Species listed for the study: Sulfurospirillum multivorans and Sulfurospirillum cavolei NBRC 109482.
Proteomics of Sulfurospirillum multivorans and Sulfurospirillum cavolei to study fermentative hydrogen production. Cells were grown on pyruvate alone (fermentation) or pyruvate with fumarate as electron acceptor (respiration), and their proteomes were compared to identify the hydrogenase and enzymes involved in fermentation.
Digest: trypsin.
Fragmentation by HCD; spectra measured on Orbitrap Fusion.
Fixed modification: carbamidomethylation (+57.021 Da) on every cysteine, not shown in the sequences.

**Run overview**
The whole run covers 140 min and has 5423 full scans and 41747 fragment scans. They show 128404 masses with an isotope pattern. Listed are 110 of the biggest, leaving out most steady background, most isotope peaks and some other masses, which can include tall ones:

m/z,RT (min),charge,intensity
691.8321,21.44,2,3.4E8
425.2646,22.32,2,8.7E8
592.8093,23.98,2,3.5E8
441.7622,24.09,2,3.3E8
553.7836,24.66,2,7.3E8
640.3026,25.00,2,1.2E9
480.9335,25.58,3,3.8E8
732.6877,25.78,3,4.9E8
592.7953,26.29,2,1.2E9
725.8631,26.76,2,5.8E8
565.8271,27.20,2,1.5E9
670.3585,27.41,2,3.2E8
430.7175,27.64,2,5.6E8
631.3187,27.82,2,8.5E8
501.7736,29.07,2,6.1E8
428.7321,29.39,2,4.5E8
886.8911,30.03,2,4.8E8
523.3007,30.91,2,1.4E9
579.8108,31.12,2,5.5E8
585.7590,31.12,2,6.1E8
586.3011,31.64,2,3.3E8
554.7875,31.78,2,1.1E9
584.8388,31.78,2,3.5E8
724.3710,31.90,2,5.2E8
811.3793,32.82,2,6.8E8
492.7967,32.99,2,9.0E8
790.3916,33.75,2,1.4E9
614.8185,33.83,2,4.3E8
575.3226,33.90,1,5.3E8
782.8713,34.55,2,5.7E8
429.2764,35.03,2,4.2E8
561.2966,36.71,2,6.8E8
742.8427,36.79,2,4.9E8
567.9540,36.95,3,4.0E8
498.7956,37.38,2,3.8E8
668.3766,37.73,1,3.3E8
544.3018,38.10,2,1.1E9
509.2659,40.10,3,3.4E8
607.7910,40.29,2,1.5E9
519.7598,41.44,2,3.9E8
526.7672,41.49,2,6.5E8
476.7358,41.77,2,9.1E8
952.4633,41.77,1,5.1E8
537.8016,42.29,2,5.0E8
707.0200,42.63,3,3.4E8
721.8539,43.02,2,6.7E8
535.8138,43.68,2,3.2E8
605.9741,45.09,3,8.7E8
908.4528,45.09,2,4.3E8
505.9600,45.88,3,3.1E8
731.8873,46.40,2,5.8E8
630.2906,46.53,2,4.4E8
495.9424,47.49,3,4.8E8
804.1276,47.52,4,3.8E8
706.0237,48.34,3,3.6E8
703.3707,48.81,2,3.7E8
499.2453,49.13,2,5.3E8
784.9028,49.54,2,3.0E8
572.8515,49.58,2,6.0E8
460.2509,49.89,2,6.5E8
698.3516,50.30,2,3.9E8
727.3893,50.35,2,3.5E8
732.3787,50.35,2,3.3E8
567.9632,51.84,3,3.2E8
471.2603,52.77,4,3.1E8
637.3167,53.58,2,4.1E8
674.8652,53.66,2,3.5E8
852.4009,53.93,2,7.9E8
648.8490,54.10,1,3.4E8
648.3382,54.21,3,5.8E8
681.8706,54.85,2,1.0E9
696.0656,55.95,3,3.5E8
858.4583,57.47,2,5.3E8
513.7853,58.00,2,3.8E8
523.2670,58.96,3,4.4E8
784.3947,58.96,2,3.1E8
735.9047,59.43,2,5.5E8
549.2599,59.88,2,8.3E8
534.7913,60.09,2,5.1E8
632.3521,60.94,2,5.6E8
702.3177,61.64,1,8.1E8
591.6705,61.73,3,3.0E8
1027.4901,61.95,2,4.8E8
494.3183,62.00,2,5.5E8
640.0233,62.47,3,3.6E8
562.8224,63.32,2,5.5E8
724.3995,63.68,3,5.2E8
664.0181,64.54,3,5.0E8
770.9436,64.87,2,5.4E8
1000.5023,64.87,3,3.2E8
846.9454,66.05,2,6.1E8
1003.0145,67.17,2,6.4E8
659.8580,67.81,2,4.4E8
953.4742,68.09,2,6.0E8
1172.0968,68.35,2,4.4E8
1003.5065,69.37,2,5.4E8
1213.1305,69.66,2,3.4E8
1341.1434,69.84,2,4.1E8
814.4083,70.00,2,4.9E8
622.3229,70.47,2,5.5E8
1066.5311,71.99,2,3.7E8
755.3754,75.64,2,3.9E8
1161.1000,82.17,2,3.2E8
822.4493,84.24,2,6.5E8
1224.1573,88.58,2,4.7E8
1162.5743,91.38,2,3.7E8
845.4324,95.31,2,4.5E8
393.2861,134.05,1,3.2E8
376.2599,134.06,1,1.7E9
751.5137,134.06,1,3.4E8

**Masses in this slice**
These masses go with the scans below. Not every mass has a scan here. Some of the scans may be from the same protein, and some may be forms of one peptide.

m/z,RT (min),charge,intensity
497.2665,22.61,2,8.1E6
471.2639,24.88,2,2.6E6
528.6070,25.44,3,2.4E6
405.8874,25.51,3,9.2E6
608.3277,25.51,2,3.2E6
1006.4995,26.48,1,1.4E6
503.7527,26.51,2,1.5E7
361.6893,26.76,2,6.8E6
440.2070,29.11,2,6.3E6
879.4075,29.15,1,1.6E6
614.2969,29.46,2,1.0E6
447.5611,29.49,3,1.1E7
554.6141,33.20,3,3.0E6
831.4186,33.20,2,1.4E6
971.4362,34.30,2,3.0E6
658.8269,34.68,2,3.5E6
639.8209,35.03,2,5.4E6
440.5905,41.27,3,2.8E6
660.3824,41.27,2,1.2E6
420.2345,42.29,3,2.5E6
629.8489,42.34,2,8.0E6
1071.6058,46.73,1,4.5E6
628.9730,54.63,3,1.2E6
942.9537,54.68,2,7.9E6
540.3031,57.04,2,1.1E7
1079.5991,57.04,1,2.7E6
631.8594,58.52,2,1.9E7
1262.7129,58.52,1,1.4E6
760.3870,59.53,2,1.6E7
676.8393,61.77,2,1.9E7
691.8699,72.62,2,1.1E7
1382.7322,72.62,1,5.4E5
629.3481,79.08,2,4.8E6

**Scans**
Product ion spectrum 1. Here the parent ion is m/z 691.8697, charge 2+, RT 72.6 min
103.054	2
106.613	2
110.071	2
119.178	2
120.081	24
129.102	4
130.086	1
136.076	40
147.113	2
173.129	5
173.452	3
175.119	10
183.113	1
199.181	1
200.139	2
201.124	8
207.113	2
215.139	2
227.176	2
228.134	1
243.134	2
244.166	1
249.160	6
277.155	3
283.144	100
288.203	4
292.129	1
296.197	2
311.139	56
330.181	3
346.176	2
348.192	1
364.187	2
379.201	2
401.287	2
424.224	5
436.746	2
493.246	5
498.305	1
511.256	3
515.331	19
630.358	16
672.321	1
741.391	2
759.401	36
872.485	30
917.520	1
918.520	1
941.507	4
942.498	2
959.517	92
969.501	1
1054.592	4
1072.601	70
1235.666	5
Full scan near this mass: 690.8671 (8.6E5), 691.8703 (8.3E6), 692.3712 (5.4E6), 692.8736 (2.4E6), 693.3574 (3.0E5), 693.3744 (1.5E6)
Candidate: FYLSLEDNLLR, firm, 99%
What each peak is: a2 283.144; y8 959.517; y9 1072.601; b2 311.139; imm. Y 136.076; y6 759.401; y7 872.485; imm. F 120.081; y4 515.331; y5 630.358; y1 175.119; int LS 201.124; int YL-CO 249.160; y10 1235.666; int LS-CO 173.129; b3 424.224; b4-H2O 493.246; y2 288.203; y9-H2O 1054.592; y8-H2O 941.507; int YL 277.155; b4 511.256; int YLS-H2O 346.176; y6-H2O 741.391; int YLS 364.187; y3 401.287; y8-NH3 942.498; int NL-CO 200.139; int LL 227.176; y7^2 436.746; int LE-CO 215.139; int LE 243.134; int LL-CO 199.181; int NL 228.134; int LS-H2O 183.113; y4-NH3 498.305

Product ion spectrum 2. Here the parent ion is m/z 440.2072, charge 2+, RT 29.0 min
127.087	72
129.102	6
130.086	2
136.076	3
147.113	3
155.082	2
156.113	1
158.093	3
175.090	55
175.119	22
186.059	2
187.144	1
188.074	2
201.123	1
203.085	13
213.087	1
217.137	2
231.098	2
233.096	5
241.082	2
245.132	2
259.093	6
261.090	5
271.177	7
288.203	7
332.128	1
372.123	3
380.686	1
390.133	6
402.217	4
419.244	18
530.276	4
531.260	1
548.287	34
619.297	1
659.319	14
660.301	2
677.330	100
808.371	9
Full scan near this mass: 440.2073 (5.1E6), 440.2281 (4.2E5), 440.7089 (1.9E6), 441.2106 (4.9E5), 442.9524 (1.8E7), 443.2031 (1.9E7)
Candidate: AMEEMIR, firm, 99%
What each peak is: y5 677.330; a2 175.090; y4 548.287; y1 175.119; y3 419.244; y5-H2O 659.319; b2 203.085; y6 808.371; y2 288.203; y2-NH3 271.177; int EE 259.093; int MEE 390.133; int ME 261.090; int ME-CO 233.096; y3-NH3 402.217; y4-H2O 530.276; int MEE-H2O 372.123; y1-NH3 158.093; int MI-CO 217.137; int EE-H2O 241.082; int MI 245.132; y5-NH3 660.301; int EE-CO 231.098; y4-NH3 531.260; b3 332.128

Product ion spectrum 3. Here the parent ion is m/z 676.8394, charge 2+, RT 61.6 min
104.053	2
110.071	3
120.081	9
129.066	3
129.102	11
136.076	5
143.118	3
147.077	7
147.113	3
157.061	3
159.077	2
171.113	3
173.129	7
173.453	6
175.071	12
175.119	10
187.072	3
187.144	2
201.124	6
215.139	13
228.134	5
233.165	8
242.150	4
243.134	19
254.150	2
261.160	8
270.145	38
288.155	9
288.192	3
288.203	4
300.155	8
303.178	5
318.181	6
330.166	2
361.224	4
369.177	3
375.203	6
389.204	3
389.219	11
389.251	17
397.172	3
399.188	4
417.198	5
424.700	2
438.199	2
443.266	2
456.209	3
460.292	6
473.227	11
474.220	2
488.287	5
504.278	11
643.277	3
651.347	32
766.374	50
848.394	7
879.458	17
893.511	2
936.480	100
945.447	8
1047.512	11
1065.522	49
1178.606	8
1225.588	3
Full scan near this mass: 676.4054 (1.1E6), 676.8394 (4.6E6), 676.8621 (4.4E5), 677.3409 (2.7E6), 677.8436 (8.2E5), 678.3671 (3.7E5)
Candidate: SSLEGLDFDTLR, firm, 99%
What each peak is: y8 936.480; y6 766.374; y9 1065.522; b3-H2O 270.145; y5 651.347; int LE 243.134; y7 879.458; y3 389.251; int TL 215.139; b2 175.071; y9-H2O 1047.512; y4 504.278; y1 175.119; b3 288.155; imm. F 120.081; int LEG 300.155; y10 1178.606; int SL-CO 173.129; a2 147.077; int SL 201.124; b4 417.198; y2 288.203; b4-H2O 399.188; b5-H2O 456.209; int EG 187.072; int GL 171.113; a4 389.204; int GL-CO 143.118; b2-H2O 157.061; int SLE 330.166; b5 474.220; int EG-CO 159.077; int TL-CO 187.144

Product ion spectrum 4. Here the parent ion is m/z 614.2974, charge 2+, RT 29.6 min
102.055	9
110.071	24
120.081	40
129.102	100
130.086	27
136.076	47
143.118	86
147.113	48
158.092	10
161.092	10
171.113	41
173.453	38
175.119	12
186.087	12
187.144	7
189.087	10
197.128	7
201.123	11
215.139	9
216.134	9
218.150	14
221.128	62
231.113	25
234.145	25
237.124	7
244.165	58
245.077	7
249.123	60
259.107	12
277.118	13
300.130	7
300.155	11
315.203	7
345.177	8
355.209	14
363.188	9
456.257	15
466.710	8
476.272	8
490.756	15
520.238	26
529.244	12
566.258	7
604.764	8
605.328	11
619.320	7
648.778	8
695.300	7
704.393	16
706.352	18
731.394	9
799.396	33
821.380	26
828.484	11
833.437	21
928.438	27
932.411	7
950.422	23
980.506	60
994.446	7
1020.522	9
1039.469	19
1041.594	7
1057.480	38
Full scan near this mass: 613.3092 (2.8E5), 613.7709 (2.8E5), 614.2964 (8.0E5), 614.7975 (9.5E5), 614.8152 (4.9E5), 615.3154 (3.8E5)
Candidate: GIEEGEHIESK, firm, 99%
What each peak is: y1-H2O 129.102; a2 143.118; y1 147.113; b2 171.113; y9 1057.480; y7 799.396; y8 928.438; y1-NH3 130.086; y9-H2O^2 520.238; y2 234.145; imm. H 110.071; y9-H2O 1039.469; y9^2 529.244; b3 300.155; y3 363.188; imm. E 102.055; y2-H2O 216.134; y4 476.272; y3-H2O 345.177; b9 994.446

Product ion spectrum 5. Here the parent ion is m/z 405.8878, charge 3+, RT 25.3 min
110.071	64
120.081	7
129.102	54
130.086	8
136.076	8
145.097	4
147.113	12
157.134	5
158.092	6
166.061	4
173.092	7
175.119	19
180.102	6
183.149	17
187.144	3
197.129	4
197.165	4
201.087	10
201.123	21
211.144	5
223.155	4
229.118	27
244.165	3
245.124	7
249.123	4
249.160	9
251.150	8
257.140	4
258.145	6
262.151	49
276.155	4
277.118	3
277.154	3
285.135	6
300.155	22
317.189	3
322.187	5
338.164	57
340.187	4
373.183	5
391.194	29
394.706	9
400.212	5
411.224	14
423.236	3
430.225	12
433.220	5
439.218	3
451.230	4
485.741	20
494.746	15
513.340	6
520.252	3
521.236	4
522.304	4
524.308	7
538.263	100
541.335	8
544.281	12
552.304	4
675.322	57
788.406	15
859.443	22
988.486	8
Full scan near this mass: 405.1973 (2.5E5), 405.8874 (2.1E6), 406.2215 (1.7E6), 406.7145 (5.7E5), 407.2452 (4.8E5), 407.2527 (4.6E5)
Candidate: KVEALHFESR, firm, 99%
What each peak is: y4 538.263; imm. H 110.071; y5^2 338.164; y5 675.322; y2 262.151; y3 391.194; int VE 229.118; y7 859.443; int VEA 300.155; int VE-CO 201.123; y8-H2O^2 485.741; y1 175.119; y8^2 494.746; y6 788.406; b4-NH3 411.224; y7^2 430.225; y9^2 544.281; int EA 201.087; y6^2 394.706; b5 541.335; y8 988.486; int LH 251.150; imm. F 120.081; y2-NH3 245.124; int EA-CO 173.092; b5-NH3 524.308; y1-NH3 158.092; int HF 285.135; a5 513.340; int ALH 322.187; p-NH3^3 400.212; y3-H2O 373.183; b2-NH3 211.144; y4-NH3 521.236; int EALH 451.230; b3-NH3 340.187; int FE-CO 249.123; int HF-CO 257.140; int LH-CO 223.155; int FE 277.118; y4-H2O 520.252

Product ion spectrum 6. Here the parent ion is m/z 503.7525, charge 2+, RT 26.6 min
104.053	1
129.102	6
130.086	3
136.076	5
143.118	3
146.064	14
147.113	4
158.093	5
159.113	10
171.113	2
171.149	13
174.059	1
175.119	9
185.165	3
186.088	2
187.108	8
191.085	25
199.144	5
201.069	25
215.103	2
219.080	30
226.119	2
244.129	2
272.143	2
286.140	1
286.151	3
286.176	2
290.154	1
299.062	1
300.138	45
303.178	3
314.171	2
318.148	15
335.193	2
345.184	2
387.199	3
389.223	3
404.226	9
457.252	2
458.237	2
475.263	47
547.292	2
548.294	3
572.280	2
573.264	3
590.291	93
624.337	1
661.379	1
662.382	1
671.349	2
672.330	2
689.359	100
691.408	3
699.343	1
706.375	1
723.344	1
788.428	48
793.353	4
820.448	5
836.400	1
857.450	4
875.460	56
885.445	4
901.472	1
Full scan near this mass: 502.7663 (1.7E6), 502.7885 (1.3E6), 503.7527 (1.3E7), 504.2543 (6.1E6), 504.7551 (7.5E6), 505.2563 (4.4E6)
Candidate: MSVVDATQR, firm, 99%
What each peak is: y6 689.359; y5 590.291; y8 875.460; y7 788.428; y4 475.263; b3-H2O 300.138; b2 219.080; a2 191.085; b2-H2O 201.069; b3 318.148; int VV-CO 171.149; int SV-CO 159.113; y1 175.119; y3 404.226; int SV 187.108; int VV 199.144; y1-NH3 158.093; y8-H2O 857.450; y2-NH3 286.151; y2 303.178; y5-NH3 573.264; y3-NH3 387.199; y5-H2O 572.280; int SVV 286.176; int VVD 314.171; y4-H2O 457.252; y6-H2O 671.349; y4-NH3 458.237; y6^2 345.184; y6-NH3 672.330; int VD 215.103; a3 290.154; int VDA 286.140; imm. M 104.053

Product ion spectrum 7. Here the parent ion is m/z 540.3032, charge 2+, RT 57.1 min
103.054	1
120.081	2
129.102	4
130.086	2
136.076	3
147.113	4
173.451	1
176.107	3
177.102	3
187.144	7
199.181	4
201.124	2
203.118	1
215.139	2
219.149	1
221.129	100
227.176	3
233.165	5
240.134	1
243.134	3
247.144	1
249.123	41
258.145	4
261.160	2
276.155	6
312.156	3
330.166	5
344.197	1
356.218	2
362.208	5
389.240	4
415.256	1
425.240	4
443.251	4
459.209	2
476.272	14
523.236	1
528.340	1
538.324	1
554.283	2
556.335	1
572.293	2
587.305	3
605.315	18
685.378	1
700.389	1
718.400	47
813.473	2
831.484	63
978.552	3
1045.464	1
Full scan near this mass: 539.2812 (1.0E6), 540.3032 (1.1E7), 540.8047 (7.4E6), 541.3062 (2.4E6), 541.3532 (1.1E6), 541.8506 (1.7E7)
Candidate: TFILESLEK, firm, 99%
What each peak is: a2 221.129; y7 831.484; y6 718.400; b2 249.123; y5 605.315; y4 476.272; y2 276.155; int FI-CO 233.165; int LES 330.166; b3 362.208; y1 147.113; int ILES 443.251; int IL-CO 199.181; y3 389.240; y1-H2O 129.102; y2-H2O 258.145; y5-H2O 587.305; int IL 227.176; y8 978.552; int LE 243.134; int LES-H2O 312.156; int LE-CO 215.139; int ILE 356.218; y1-NH3 130.086; int ESLE 459.209; y7-H2O 813.473; int SL 201.124; int FI 261.160; imm. F 120.081; b3-H2O 344.197; y6-H2O 700.389

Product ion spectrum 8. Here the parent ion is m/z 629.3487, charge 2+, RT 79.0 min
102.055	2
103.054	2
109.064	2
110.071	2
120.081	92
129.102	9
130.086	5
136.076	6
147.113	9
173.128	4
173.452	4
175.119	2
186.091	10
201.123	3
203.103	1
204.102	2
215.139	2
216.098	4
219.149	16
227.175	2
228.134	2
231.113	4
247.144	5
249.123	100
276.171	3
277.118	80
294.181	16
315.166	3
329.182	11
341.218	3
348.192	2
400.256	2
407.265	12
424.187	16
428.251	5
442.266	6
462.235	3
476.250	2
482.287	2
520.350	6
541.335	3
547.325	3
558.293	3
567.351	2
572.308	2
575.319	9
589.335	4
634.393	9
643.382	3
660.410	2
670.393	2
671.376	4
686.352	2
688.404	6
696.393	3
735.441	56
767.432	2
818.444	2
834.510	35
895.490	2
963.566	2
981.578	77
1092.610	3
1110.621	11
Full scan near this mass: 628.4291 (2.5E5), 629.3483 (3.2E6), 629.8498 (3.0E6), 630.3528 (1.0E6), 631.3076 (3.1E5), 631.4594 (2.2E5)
Candidate: FEFVTNLLFK, firm, 99%
What each peak is: a2 249.123; imm. F 120.081; b2 277.118; y8 981.578; y6 735.441; y7 834.510; y2 294.181; b3 424.187; int FV-CO 219.149; y3 407.265; int TNL 329.182; y9 1110.621; y5 634.393; y1-H2O 129.102; y1 147.113; int TNLL 442.266; y4 520.350; int VTNL 428.251; y1-NH3 130.086; int FV 247.144; int TN 216.098; int VT-CO 173.128; y9-H2O 1092.610; int VTN 315.166; int NLL 341.218; y2-H2O 276.171; int FVTN 462.235; int VT 201.123; int NL 228.134; y8-H2O 963.566; int FVT 348.192; imm. E 102.055; y8-H2O^2 482.287; int LL 227.175

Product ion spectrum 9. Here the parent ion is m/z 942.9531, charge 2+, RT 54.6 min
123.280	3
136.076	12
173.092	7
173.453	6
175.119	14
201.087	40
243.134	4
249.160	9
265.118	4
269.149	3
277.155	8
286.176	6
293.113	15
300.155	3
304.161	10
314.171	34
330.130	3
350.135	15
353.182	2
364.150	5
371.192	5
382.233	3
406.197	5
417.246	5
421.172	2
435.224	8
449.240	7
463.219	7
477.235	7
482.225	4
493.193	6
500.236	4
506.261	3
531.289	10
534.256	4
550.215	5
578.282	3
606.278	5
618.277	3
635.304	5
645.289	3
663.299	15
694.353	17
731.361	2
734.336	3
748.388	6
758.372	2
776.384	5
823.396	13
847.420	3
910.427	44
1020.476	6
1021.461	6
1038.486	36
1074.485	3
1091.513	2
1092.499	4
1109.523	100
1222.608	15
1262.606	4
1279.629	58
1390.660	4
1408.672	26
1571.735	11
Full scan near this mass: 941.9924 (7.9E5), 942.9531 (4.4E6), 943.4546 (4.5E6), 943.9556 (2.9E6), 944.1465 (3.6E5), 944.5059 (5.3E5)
Candidate: AEIYEGIAQSEYNIER, firm, 99%
What each peak is: y9 1109.523; y11 1279.629; y7 910.427; b2 201.087; y8 1038.486; b3 314.171; y12 1408.672; y5 694.353; b6 663.299; int YE 293.113; int YEG 350.135; y10 1222.608; y1 175.119; y6 823.396; imm. Y 136.076; y13 1571.735; y2 304.161; y4 531.289; int IY-CO 249.160; int IY 277.155; b4 477.235; a2 173.092; int IYEG 463.219; a4 449.240; y8-NH3 1021.461; a7 748.388; a3 286.176; y8-H2O 1020.476; b7 776.384; int EIY 406.197; b5 606.278; a6 635.304; int EGIA 371.192; y3 417.246; int YE-CO 265.118; y9-NH3 1092.499; y12-H2O 1390.660; int EI 243.134; y11-NH3 1262.606; b6-H2O 645.289; int EGI 300.155; b8 847.420; a5 578.282; y9-H2O 1091.513; b7-H2O 758.372

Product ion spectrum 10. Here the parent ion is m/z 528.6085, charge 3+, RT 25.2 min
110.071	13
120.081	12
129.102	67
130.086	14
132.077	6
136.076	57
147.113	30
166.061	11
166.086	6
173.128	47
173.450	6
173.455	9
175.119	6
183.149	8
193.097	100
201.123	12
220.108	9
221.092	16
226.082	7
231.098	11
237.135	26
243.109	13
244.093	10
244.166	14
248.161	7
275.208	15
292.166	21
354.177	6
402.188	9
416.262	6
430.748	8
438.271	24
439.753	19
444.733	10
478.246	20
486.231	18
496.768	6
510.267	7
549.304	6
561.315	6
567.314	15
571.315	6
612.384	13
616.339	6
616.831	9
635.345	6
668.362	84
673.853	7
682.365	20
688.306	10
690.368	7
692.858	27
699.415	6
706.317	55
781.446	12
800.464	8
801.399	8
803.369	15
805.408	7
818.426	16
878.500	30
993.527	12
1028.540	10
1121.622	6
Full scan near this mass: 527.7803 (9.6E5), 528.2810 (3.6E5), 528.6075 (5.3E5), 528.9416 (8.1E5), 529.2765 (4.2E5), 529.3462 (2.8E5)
Candidate: GYNQKDPLTEYKK, firm, 99%
What each peak is: a2 193.097; y5 668.362; y1-H2O 129.102; imm. Y 136.076; b6 706.317; y1 147.113; y7 878.500; y3 438.271; int YK 292.166; y11^2 682.365; y7^2 439.753; int NQKD 486.231; b2 221.092; y2 275.208; y4 567.314; b7 803.369; y1-NH3 130.086; int NQ 243.109; y6 781.446; y8 993.527; int TE 231.098; b6-H2O 688.306; y10-NH3^2 616.831; b7^2 402.188; y7-H2O^2 430.748; y11-NH3^2 673.853; y10-H2O^2 616.339; y9 1121.622; y9^2 561.315; y4-H2O 549.304

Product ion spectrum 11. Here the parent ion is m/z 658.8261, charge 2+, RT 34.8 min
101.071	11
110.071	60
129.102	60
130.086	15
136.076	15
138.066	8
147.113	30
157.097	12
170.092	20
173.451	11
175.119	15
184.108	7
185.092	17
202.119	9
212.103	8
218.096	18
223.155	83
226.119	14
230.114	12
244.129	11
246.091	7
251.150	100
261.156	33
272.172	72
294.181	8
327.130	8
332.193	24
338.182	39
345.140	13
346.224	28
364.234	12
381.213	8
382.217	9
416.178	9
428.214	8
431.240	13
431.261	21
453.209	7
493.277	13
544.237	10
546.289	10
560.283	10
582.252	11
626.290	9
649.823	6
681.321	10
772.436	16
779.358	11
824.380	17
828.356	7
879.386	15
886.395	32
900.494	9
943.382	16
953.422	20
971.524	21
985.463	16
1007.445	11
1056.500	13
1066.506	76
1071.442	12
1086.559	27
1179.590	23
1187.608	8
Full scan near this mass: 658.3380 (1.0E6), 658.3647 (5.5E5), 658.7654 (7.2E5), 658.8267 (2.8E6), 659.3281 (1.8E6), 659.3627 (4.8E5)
Candidate: HLLEYDDVANK, firm, 99%
What each peak is: b2 251.150; a2 223.155; y9 1066.506; imm. H 110.071; y1-H2O 129.102; y2 261.156; b7 886.395; y1 147.113; b3-H2O 346.224; y3 332.193; y10 1179.590; y4 431.261; y8 953.422; y7 824.380; b8 985.463; imm. Y 136.076; y1-NH3 130.086; b9 1056.500; b4 493.277; b3 364.234; y2-NH3 244.129; y5 546.289; p-H2O^2 649.823
Likely interfering peptide: NMQDM[+15.9949]VEDYR/2 at m/z 658.77, with y1 175.119; b2 246.091; y2 338.182; y3 453.209; y4 582.252; y5 681.321; y6 828.356; y7 943.382; y8 1071.442

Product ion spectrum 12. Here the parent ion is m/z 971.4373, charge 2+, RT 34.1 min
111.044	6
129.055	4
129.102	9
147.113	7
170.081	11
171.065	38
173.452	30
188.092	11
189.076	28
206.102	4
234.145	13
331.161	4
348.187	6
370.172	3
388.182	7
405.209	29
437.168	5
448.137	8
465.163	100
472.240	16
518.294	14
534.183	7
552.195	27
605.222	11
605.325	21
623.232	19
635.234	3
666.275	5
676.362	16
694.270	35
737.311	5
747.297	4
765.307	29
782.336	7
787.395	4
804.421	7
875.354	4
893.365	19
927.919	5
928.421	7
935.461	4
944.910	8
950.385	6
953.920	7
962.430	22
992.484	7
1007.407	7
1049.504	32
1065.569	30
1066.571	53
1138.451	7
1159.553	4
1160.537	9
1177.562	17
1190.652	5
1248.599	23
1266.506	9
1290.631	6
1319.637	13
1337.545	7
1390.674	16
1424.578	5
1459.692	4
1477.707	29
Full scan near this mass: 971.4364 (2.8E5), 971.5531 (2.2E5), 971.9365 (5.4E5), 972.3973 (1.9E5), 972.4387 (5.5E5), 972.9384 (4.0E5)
Candidate: not identified

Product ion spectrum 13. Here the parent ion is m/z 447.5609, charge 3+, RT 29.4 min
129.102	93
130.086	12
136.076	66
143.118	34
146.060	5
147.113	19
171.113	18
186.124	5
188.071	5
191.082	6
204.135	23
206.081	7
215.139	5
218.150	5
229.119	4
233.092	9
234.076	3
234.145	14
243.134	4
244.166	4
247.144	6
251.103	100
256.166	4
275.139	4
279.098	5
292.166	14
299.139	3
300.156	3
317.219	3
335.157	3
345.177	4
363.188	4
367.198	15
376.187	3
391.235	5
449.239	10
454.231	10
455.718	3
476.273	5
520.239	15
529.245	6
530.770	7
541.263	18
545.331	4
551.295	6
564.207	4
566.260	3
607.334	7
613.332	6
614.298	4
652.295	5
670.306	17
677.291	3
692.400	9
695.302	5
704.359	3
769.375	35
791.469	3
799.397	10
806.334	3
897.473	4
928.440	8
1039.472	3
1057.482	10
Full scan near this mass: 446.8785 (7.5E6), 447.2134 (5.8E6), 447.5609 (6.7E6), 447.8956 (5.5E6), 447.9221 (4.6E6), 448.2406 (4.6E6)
Compared with scan 4, the neutral mass is about 113.08 Da heavier. The two peak together, so the shorter may have broken off the longer in the ion source. Shared peaks include scan 4's y1, y2, y3, y4, y7, y8, y9 and y9^2.
Candidate: LGIEEGEHIESK, firm, 99%
What each peak is: y1-H2O 129.102; a2 143.118; y1 147.113; b2 171.113; y9-H2O^2 520.239; y2 234.145; y1-NH3 130.086; y7 799.397; y9 1057.482; y8 928.440; y5 613.332; y9^2 529.245; y4 476.273; y11^2 614.298; y3 363.188; y3-H2O 345.177; y9-H2O 1039.472; y8-H2O^2 455.718; int GIE 300.156
Likely interfering peptide: DYYKVESSYGK/3 at m/z 446.88, with y2 204.135; b2 279.098; y3 367.198; y4 454.231; y5 541.263; y6 670.306; y7 769.375; y8 897.473

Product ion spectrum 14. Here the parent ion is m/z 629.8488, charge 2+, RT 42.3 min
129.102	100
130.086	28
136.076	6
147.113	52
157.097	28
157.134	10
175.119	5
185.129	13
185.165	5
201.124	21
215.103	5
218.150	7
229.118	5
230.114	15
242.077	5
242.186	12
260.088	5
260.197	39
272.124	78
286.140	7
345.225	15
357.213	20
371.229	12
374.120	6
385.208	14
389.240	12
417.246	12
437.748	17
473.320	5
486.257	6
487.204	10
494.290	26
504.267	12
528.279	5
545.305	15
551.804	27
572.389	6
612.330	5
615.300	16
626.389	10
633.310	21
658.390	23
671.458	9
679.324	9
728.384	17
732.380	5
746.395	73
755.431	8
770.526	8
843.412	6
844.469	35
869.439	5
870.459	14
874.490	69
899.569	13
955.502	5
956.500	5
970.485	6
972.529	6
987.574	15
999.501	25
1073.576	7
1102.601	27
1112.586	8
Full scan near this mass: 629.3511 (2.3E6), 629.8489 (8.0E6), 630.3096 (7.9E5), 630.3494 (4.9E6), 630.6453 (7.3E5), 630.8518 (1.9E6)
Candidate: GVDIKLEDEIK, firm, 99%
What each peak is: a2 129.102; b3 272.124; y6 746.395; y7 874.490; y1 147.113; y2 260.197; b2 157.097; y1-NH3 130.086; y9 1102.601; y9^2 551.804; y8^2 494.290; b9 999.501; y5 633.310; int DI-CO 201.124; a4 357.213; y6-H2O 728.384; y7^2 437.748; y5-H2O 615.300; y8 987.574; b8 870.459; b4 385.208; y3 389.240; y3-H2O 371.229; y4 504.267; y2-H2O 242.186; int LEDE 487.204; b6 626.389; b10 1112.586; b7 755.431; y4-H2O 486.257; int EDE 374.120; int VD 215.103; int DI 229.118
Likely interfering peptide: DSGVEVVVGLRK/2 at m/z 629.36, with b3 260.088; y4 473.320; y5 572.389; y6 671.458; y7 770.526; y8 899.569

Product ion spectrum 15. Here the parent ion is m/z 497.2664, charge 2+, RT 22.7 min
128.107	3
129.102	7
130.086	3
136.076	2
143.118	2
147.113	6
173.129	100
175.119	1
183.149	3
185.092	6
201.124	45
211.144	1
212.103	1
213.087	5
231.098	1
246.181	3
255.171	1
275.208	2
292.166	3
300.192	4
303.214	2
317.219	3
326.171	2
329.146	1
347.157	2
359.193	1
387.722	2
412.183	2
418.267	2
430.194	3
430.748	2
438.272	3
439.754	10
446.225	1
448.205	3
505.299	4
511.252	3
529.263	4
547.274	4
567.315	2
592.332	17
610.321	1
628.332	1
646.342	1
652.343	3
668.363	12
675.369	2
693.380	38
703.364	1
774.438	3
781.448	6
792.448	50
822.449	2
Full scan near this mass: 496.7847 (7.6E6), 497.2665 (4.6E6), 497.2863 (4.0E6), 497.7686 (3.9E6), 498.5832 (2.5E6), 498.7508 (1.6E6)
Relative to scan 10, this peptide measures about 590.29 Da lighter. The peaks in common include scan 10's y1, y2, y3, y4, y5, y6 and y7^2. Moved by the same mass: that scan's b7 to 213.087 (b2 here).
Candidate: DPLTEYKK, firm, 99%
What each peak is: y5 668.363; y7^2 439.754; y1-H2O 129.102; y6 781.448; y1 147.113; a2 185.092; b2 213.087; y1-NH3 130.086; y3 438.272; y4 567.315; y7-H2O^2 430.748; b3 326.171; imm. Y 136.076; y2 275.208
Likely interfering peptide: SIVTSSTAVK/2 at m/z 496.78, with b2 201.124; y2 246.181; b3 300.192; y3 317.219; y4 418.267; y5 505.299; y6 592.332; y7 693.380; y8 792.448

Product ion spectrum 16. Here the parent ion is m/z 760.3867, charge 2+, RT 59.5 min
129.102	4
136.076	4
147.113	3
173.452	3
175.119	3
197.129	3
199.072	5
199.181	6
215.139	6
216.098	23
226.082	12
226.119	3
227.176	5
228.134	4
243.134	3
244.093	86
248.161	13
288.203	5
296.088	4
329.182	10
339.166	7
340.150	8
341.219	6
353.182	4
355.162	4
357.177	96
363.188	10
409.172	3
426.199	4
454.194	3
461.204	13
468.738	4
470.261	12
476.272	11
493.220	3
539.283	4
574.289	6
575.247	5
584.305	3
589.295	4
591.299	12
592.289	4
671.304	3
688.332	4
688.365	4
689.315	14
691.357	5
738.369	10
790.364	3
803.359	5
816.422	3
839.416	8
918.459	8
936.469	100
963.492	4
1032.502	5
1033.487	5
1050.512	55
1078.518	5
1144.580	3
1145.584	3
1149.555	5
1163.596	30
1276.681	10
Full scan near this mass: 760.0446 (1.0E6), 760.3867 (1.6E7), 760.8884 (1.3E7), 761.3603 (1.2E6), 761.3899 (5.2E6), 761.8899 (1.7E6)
Candidate: NELLNPTFDIDTK, firm, 99%
What each peak is: y8 936.469; b3 357.177; b2 244.093; y9 1050.512; y10 1163.596; a2 216.098; int PTFDID 689.315; int PTFD 461.204; y2 248.161; b2-H2O 226.082; y5 591.299; b4 470.261; y4 476.272; y3 363.188; y11 1276.681; a3 329.182; y6 738.369; y8-H2O 918.459; y7 839.416; b3-NH3 340.150; b3-H2O 339.166; int LLN 341.219; int EL-CO 215.139; int LL-CO 199.181; int PTFDI 574.289; int LL 227.176; y9-NH3 1033.487; y9-H2O 1032.502; int LN 228.134; y8^2 468.738; y1-H2O 129.102; y1 147.113; b5 584.305; y10-H2O 1145.584; int EL 243.134

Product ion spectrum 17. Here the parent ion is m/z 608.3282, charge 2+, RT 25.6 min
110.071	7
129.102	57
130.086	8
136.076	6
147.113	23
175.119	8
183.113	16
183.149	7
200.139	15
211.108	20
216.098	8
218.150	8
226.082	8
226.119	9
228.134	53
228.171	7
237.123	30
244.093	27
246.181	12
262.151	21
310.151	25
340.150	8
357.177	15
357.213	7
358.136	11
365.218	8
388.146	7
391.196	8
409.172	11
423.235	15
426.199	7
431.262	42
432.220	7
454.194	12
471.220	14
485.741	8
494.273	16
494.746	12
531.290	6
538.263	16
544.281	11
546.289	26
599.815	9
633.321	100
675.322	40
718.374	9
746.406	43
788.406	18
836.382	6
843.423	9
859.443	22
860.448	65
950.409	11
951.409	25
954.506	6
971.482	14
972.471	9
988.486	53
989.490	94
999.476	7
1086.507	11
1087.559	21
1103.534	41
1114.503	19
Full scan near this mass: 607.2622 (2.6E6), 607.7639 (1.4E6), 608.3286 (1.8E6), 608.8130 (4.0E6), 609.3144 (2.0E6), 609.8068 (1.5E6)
Same neutral mass as scan 5, in a different charge state and at about the same time. The peaks in common include scan 5's y3, y4, y5, y6, y7, y8, y8^2 and y9^2.
Candidate: KVEALHFESR, firm, 99%
What each peak is: y8 988.486; y5 675.322; y7 859.443; y2 262.151; y9 1087.559; y6 788.406; y4 538.263; y8^2 494.746; y9^2 544.281; p-NH3^2 599.815; y8-H2O^2 485.741; y1 175.119; y3 391.196; imm. H 110.071; b3 357.213; b2 228.171; b8 954.506

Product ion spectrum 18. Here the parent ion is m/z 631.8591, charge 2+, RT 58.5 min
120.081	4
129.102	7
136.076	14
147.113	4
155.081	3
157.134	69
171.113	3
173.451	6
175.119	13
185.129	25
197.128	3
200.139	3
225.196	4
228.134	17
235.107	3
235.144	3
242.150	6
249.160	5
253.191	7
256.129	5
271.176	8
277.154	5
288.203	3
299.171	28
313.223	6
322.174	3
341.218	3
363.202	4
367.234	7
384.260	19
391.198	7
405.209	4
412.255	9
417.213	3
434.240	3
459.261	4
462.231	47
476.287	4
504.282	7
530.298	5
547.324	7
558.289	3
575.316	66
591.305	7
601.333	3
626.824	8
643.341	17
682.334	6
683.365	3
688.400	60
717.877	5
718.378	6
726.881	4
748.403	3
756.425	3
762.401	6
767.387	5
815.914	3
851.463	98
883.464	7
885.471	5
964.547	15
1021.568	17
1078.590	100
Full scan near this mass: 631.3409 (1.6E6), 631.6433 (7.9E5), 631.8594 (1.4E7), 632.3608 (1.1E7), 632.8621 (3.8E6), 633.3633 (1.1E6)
Candidate: ALGGLYIIGTER, firm, 99%
What each peak is: y10 1078.590; y7 851.463; a2 157.134; b6 575.316; b7 688.400; y4 462.231; b4 299.171; b2 185.129; a5 384.260; y9 1021.568; int LGG 228.134; y8 964.547; imm. Y 136.076; y1 175.119; b5 412.255; a4 271.176; a6 547.324; int GGLY 391.198; b3 242.150; int LY-CO 249.160; int LY 277.154; y3 405.209; int LGGL 341.218; y5-NH3 558.289; int LG 171.113

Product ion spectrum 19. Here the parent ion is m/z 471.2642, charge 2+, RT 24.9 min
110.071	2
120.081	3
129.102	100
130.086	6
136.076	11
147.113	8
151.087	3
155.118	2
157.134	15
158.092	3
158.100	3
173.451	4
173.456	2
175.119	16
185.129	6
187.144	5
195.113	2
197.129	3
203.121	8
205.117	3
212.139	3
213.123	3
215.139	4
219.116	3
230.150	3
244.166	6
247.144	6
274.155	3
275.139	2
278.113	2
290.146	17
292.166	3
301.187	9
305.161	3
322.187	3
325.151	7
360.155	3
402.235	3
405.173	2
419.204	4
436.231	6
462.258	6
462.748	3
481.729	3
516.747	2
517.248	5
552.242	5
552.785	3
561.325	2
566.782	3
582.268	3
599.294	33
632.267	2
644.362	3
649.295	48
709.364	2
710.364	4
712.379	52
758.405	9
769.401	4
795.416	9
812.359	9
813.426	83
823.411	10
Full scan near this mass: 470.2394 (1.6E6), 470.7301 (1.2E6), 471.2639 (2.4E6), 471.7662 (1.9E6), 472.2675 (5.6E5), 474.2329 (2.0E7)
Candidate: KTIYNFR, firm, 99%
What each peak is: y6 813.426; y5 712.379; y4 599.294; y1 175.119; imm. Y 136.076; y6-H2O 795.416; y3 436.231; p-H2O^2 462.258; int TI-CO 187.144; y3-NH3 419.204; int TI 215.139; p-NH3^2 462.748; b2-H2O 212.139; y2-NH3 305.161; int TI-H2O 197.129; b2 230.150; y4-NH3 582.268; imm. F 120.081; b2-NH3 213.123; y2 322.187; y1-NH3 158.092; int YN 278.113

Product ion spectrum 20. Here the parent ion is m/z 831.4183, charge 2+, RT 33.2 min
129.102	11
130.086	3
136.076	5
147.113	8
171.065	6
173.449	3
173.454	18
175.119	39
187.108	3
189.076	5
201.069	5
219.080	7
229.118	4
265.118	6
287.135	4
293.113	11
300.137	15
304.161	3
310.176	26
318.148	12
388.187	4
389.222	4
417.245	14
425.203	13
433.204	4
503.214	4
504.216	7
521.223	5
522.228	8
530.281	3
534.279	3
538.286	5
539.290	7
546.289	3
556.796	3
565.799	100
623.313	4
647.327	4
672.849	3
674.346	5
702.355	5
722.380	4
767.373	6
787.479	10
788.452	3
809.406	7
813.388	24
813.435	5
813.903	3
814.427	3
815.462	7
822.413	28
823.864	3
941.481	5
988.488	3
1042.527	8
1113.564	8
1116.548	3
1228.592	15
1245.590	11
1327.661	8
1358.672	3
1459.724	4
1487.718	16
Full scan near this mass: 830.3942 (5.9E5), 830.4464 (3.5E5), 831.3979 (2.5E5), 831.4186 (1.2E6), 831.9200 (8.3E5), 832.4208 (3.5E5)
Compared with scan 6, this peptide measures about 655.33 Da heavier. The peaks in common include that scan's b2, b3 and y1. Moved by the same mass, divided by the ion's charge: that scan's y6^2 to 672.849 (y11^2 here).
Candidate: MSVVDATQRQEIER, firm, 99%
What each peak is: y9^2 565.799; y1 175.119; p-H2O^2 822.413; b13 1487.718; b3-H2O 300.137; y10-NH3 1228.592; y3 417.245; b3 318.148; b11 1245.590; y8-NH3 1042.527; y9-NH3 1113.564; y11-NH3 1327.661; b2 219.080; b2-H2O 201.069; y5 674.346; y7-NH3 941.481; y2-NH3 287.135; y12^2 722.380; y10^2 623.313; a13 1459.724; y2 304.161; y11^2 672.849; y8^2 530.281; y4 546.289; int SV 187.108; b9 988.488; b12 1358.672; b10 1116.548; y9-H2O^2 556.796

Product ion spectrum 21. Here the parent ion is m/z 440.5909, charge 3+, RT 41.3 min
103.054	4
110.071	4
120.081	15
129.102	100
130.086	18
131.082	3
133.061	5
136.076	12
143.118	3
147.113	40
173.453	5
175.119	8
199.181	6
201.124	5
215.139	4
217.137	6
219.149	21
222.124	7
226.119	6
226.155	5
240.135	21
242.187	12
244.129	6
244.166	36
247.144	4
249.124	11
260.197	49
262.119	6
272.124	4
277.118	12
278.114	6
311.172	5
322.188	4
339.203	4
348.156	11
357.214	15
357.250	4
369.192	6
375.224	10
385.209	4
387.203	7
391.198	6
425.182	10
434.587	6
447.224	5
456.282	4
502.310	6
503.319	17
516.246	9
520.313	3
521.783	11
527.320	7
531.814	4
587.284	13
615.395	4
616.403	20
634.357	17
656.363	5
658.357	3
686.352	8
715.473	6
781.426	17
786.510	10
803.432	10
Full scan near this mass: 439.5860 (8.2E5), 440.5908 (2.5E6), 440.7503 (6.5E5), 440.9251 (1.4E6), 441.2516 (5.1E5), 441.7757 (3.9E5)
Candidate: EKFEAVIKDIK, firm, 99%
What each peak is: y1-H2O 129.102; y2 260.197; y1 147.113; b2-H2O 240.135; y5 616.403; y1-NH3 130.086; y4 503.319; y3-H2O 357.214; imm. F 120.081; b5-H2O 587.284; y2-H2O 242.187; b9-H2O^2 521.783; int FEA 348.156; y3 375.224; y7 786.510; b4-H2O 516.246; b6-H2O 686.352; b3-H2O 387.203; y6 715.473; p-H2O^3 434.587; int FEAV 447.224; y9^2 531.814; int VIKD 456.282

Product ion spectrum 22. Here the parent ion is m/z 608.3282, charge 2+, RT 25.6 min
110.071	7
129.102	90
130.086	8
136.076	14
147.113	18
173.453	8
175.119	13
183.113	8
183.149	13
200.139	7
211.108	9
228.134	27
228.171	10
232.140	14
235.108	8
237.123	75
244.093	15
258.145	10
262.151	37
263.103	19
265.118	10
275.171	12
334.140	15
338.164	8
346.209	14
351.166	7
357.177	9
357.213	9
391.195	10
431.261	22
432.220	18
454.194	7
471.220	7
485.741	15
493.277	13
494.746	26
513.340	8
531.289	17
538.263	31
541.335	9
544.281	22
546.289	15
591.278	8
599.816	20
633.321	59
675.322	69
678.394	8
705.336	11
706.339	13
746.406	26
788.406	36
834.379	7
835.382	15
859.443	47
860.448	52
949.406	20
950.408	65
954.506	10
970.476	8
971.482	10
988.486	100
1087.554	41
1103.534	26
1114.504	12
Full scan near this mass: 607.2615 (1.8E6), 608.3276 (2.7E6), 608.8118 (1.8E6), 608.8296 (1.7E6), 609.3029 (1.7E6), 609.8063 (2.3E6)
Same precursor as scan 17 and at about the same time. Recurring here: that scan's y4, y5, y6, y7, y8, y8^2, y9 and y9^2.
Candidate: KVEALHFESR, firm, 99%
What each peak is: y8 988.486; y5 675.322; y7 859.443; y9 1087.554; y2 262.151; y6 788.406; y4 538.263; y8^2 494.746; y9^2 544.281; p-NH3^2 599.816; y8-H2O^2 485.741; y1 175.119; y3 391.195; b2 228.171; b8 954.506; b3 357.213; b5 541.335; y5^2 338.164; b6 678.394; a5 513.340; y8-H2O 970.476; imm. H 110.071

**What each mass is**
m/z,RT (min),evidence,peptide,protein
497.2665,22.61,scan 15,DPLTEYKK,secA
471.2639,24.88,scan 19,KTIYNFR,secA
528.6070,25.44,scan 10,GYNQKDPLTEYKK,secA
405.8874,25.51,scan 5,KVEALHFESR,secA
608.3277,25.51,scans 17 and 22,KVEALHFESR,secA
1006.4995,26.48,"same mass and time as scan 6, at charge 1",MSVVDATQR,secA
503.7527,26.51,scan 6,MSVVDATQR,secA
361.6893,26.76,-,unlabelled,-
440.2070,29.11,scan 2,AMEEMIR,secA
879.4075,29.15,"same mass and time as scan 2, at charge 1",AMEEMIR,secA
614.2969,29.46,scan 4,GIEEGEHIESK,secA
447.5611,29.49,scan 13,LGIEEGEHIESK,secA
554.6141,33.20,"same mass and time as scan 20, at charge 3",MSVVDATQRQEIER,secA
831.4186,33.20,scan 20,MSVVDATQRQEIER,secA
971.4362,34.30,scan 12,unlabelled,-
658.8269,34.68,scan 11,HLLEYDDVANK,secA
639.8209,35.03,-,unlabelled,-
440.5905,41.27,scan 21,EKFEAVIKDIK,secA
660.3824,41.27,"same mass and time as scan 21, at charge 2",EKFEAVIKDIK,secA
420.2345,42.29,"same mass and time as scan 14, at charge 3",GVDIKLEDEIK,secA
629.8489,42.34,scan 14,GVDIKLEDEIK,secA
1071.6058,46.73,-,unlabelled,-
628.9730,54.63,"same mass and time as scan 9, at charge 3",AEIYEGIAQSEYNIER,secA
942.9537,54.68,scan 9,AEIYEGIAQSEYNIER,secA
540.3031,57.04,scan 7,TFILESLEK,secA
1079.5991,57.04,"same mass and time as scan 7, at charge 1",TFILESLEK,secA
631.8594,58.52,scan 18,ALGGLYIIGTER,secA
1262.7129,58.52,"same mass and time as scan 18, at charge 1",ALGGLYIIGTER,secA
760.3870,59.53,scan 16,NELLNPTFDIDTK,secA
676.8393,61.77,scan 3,SSLEGLDFDTLR,secA
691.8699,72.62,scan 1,FYLSLEDNLLR,secA
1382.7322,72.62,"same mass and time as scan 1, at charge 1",FYLSLEDNLLR,secA
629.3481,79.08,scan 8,FEFVTNLLFK,secA

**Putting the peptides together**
- Scans 1, 2, 3, 4, 5, 6, 7, 8, 9, 10, 11, 13, 14, 15, 16, 17, 18, 19, 20, 21 and 22: 19 peptides of Protein translocase subunit SecA (secA, A0AA86DZV2). These scans cover residues 417-427, 494-516, 541-551, 565-576, 588-597, 599-609, 612-631, 637-662, 678-698, 704-717, 746-758 and 795-801 of its 858 residues.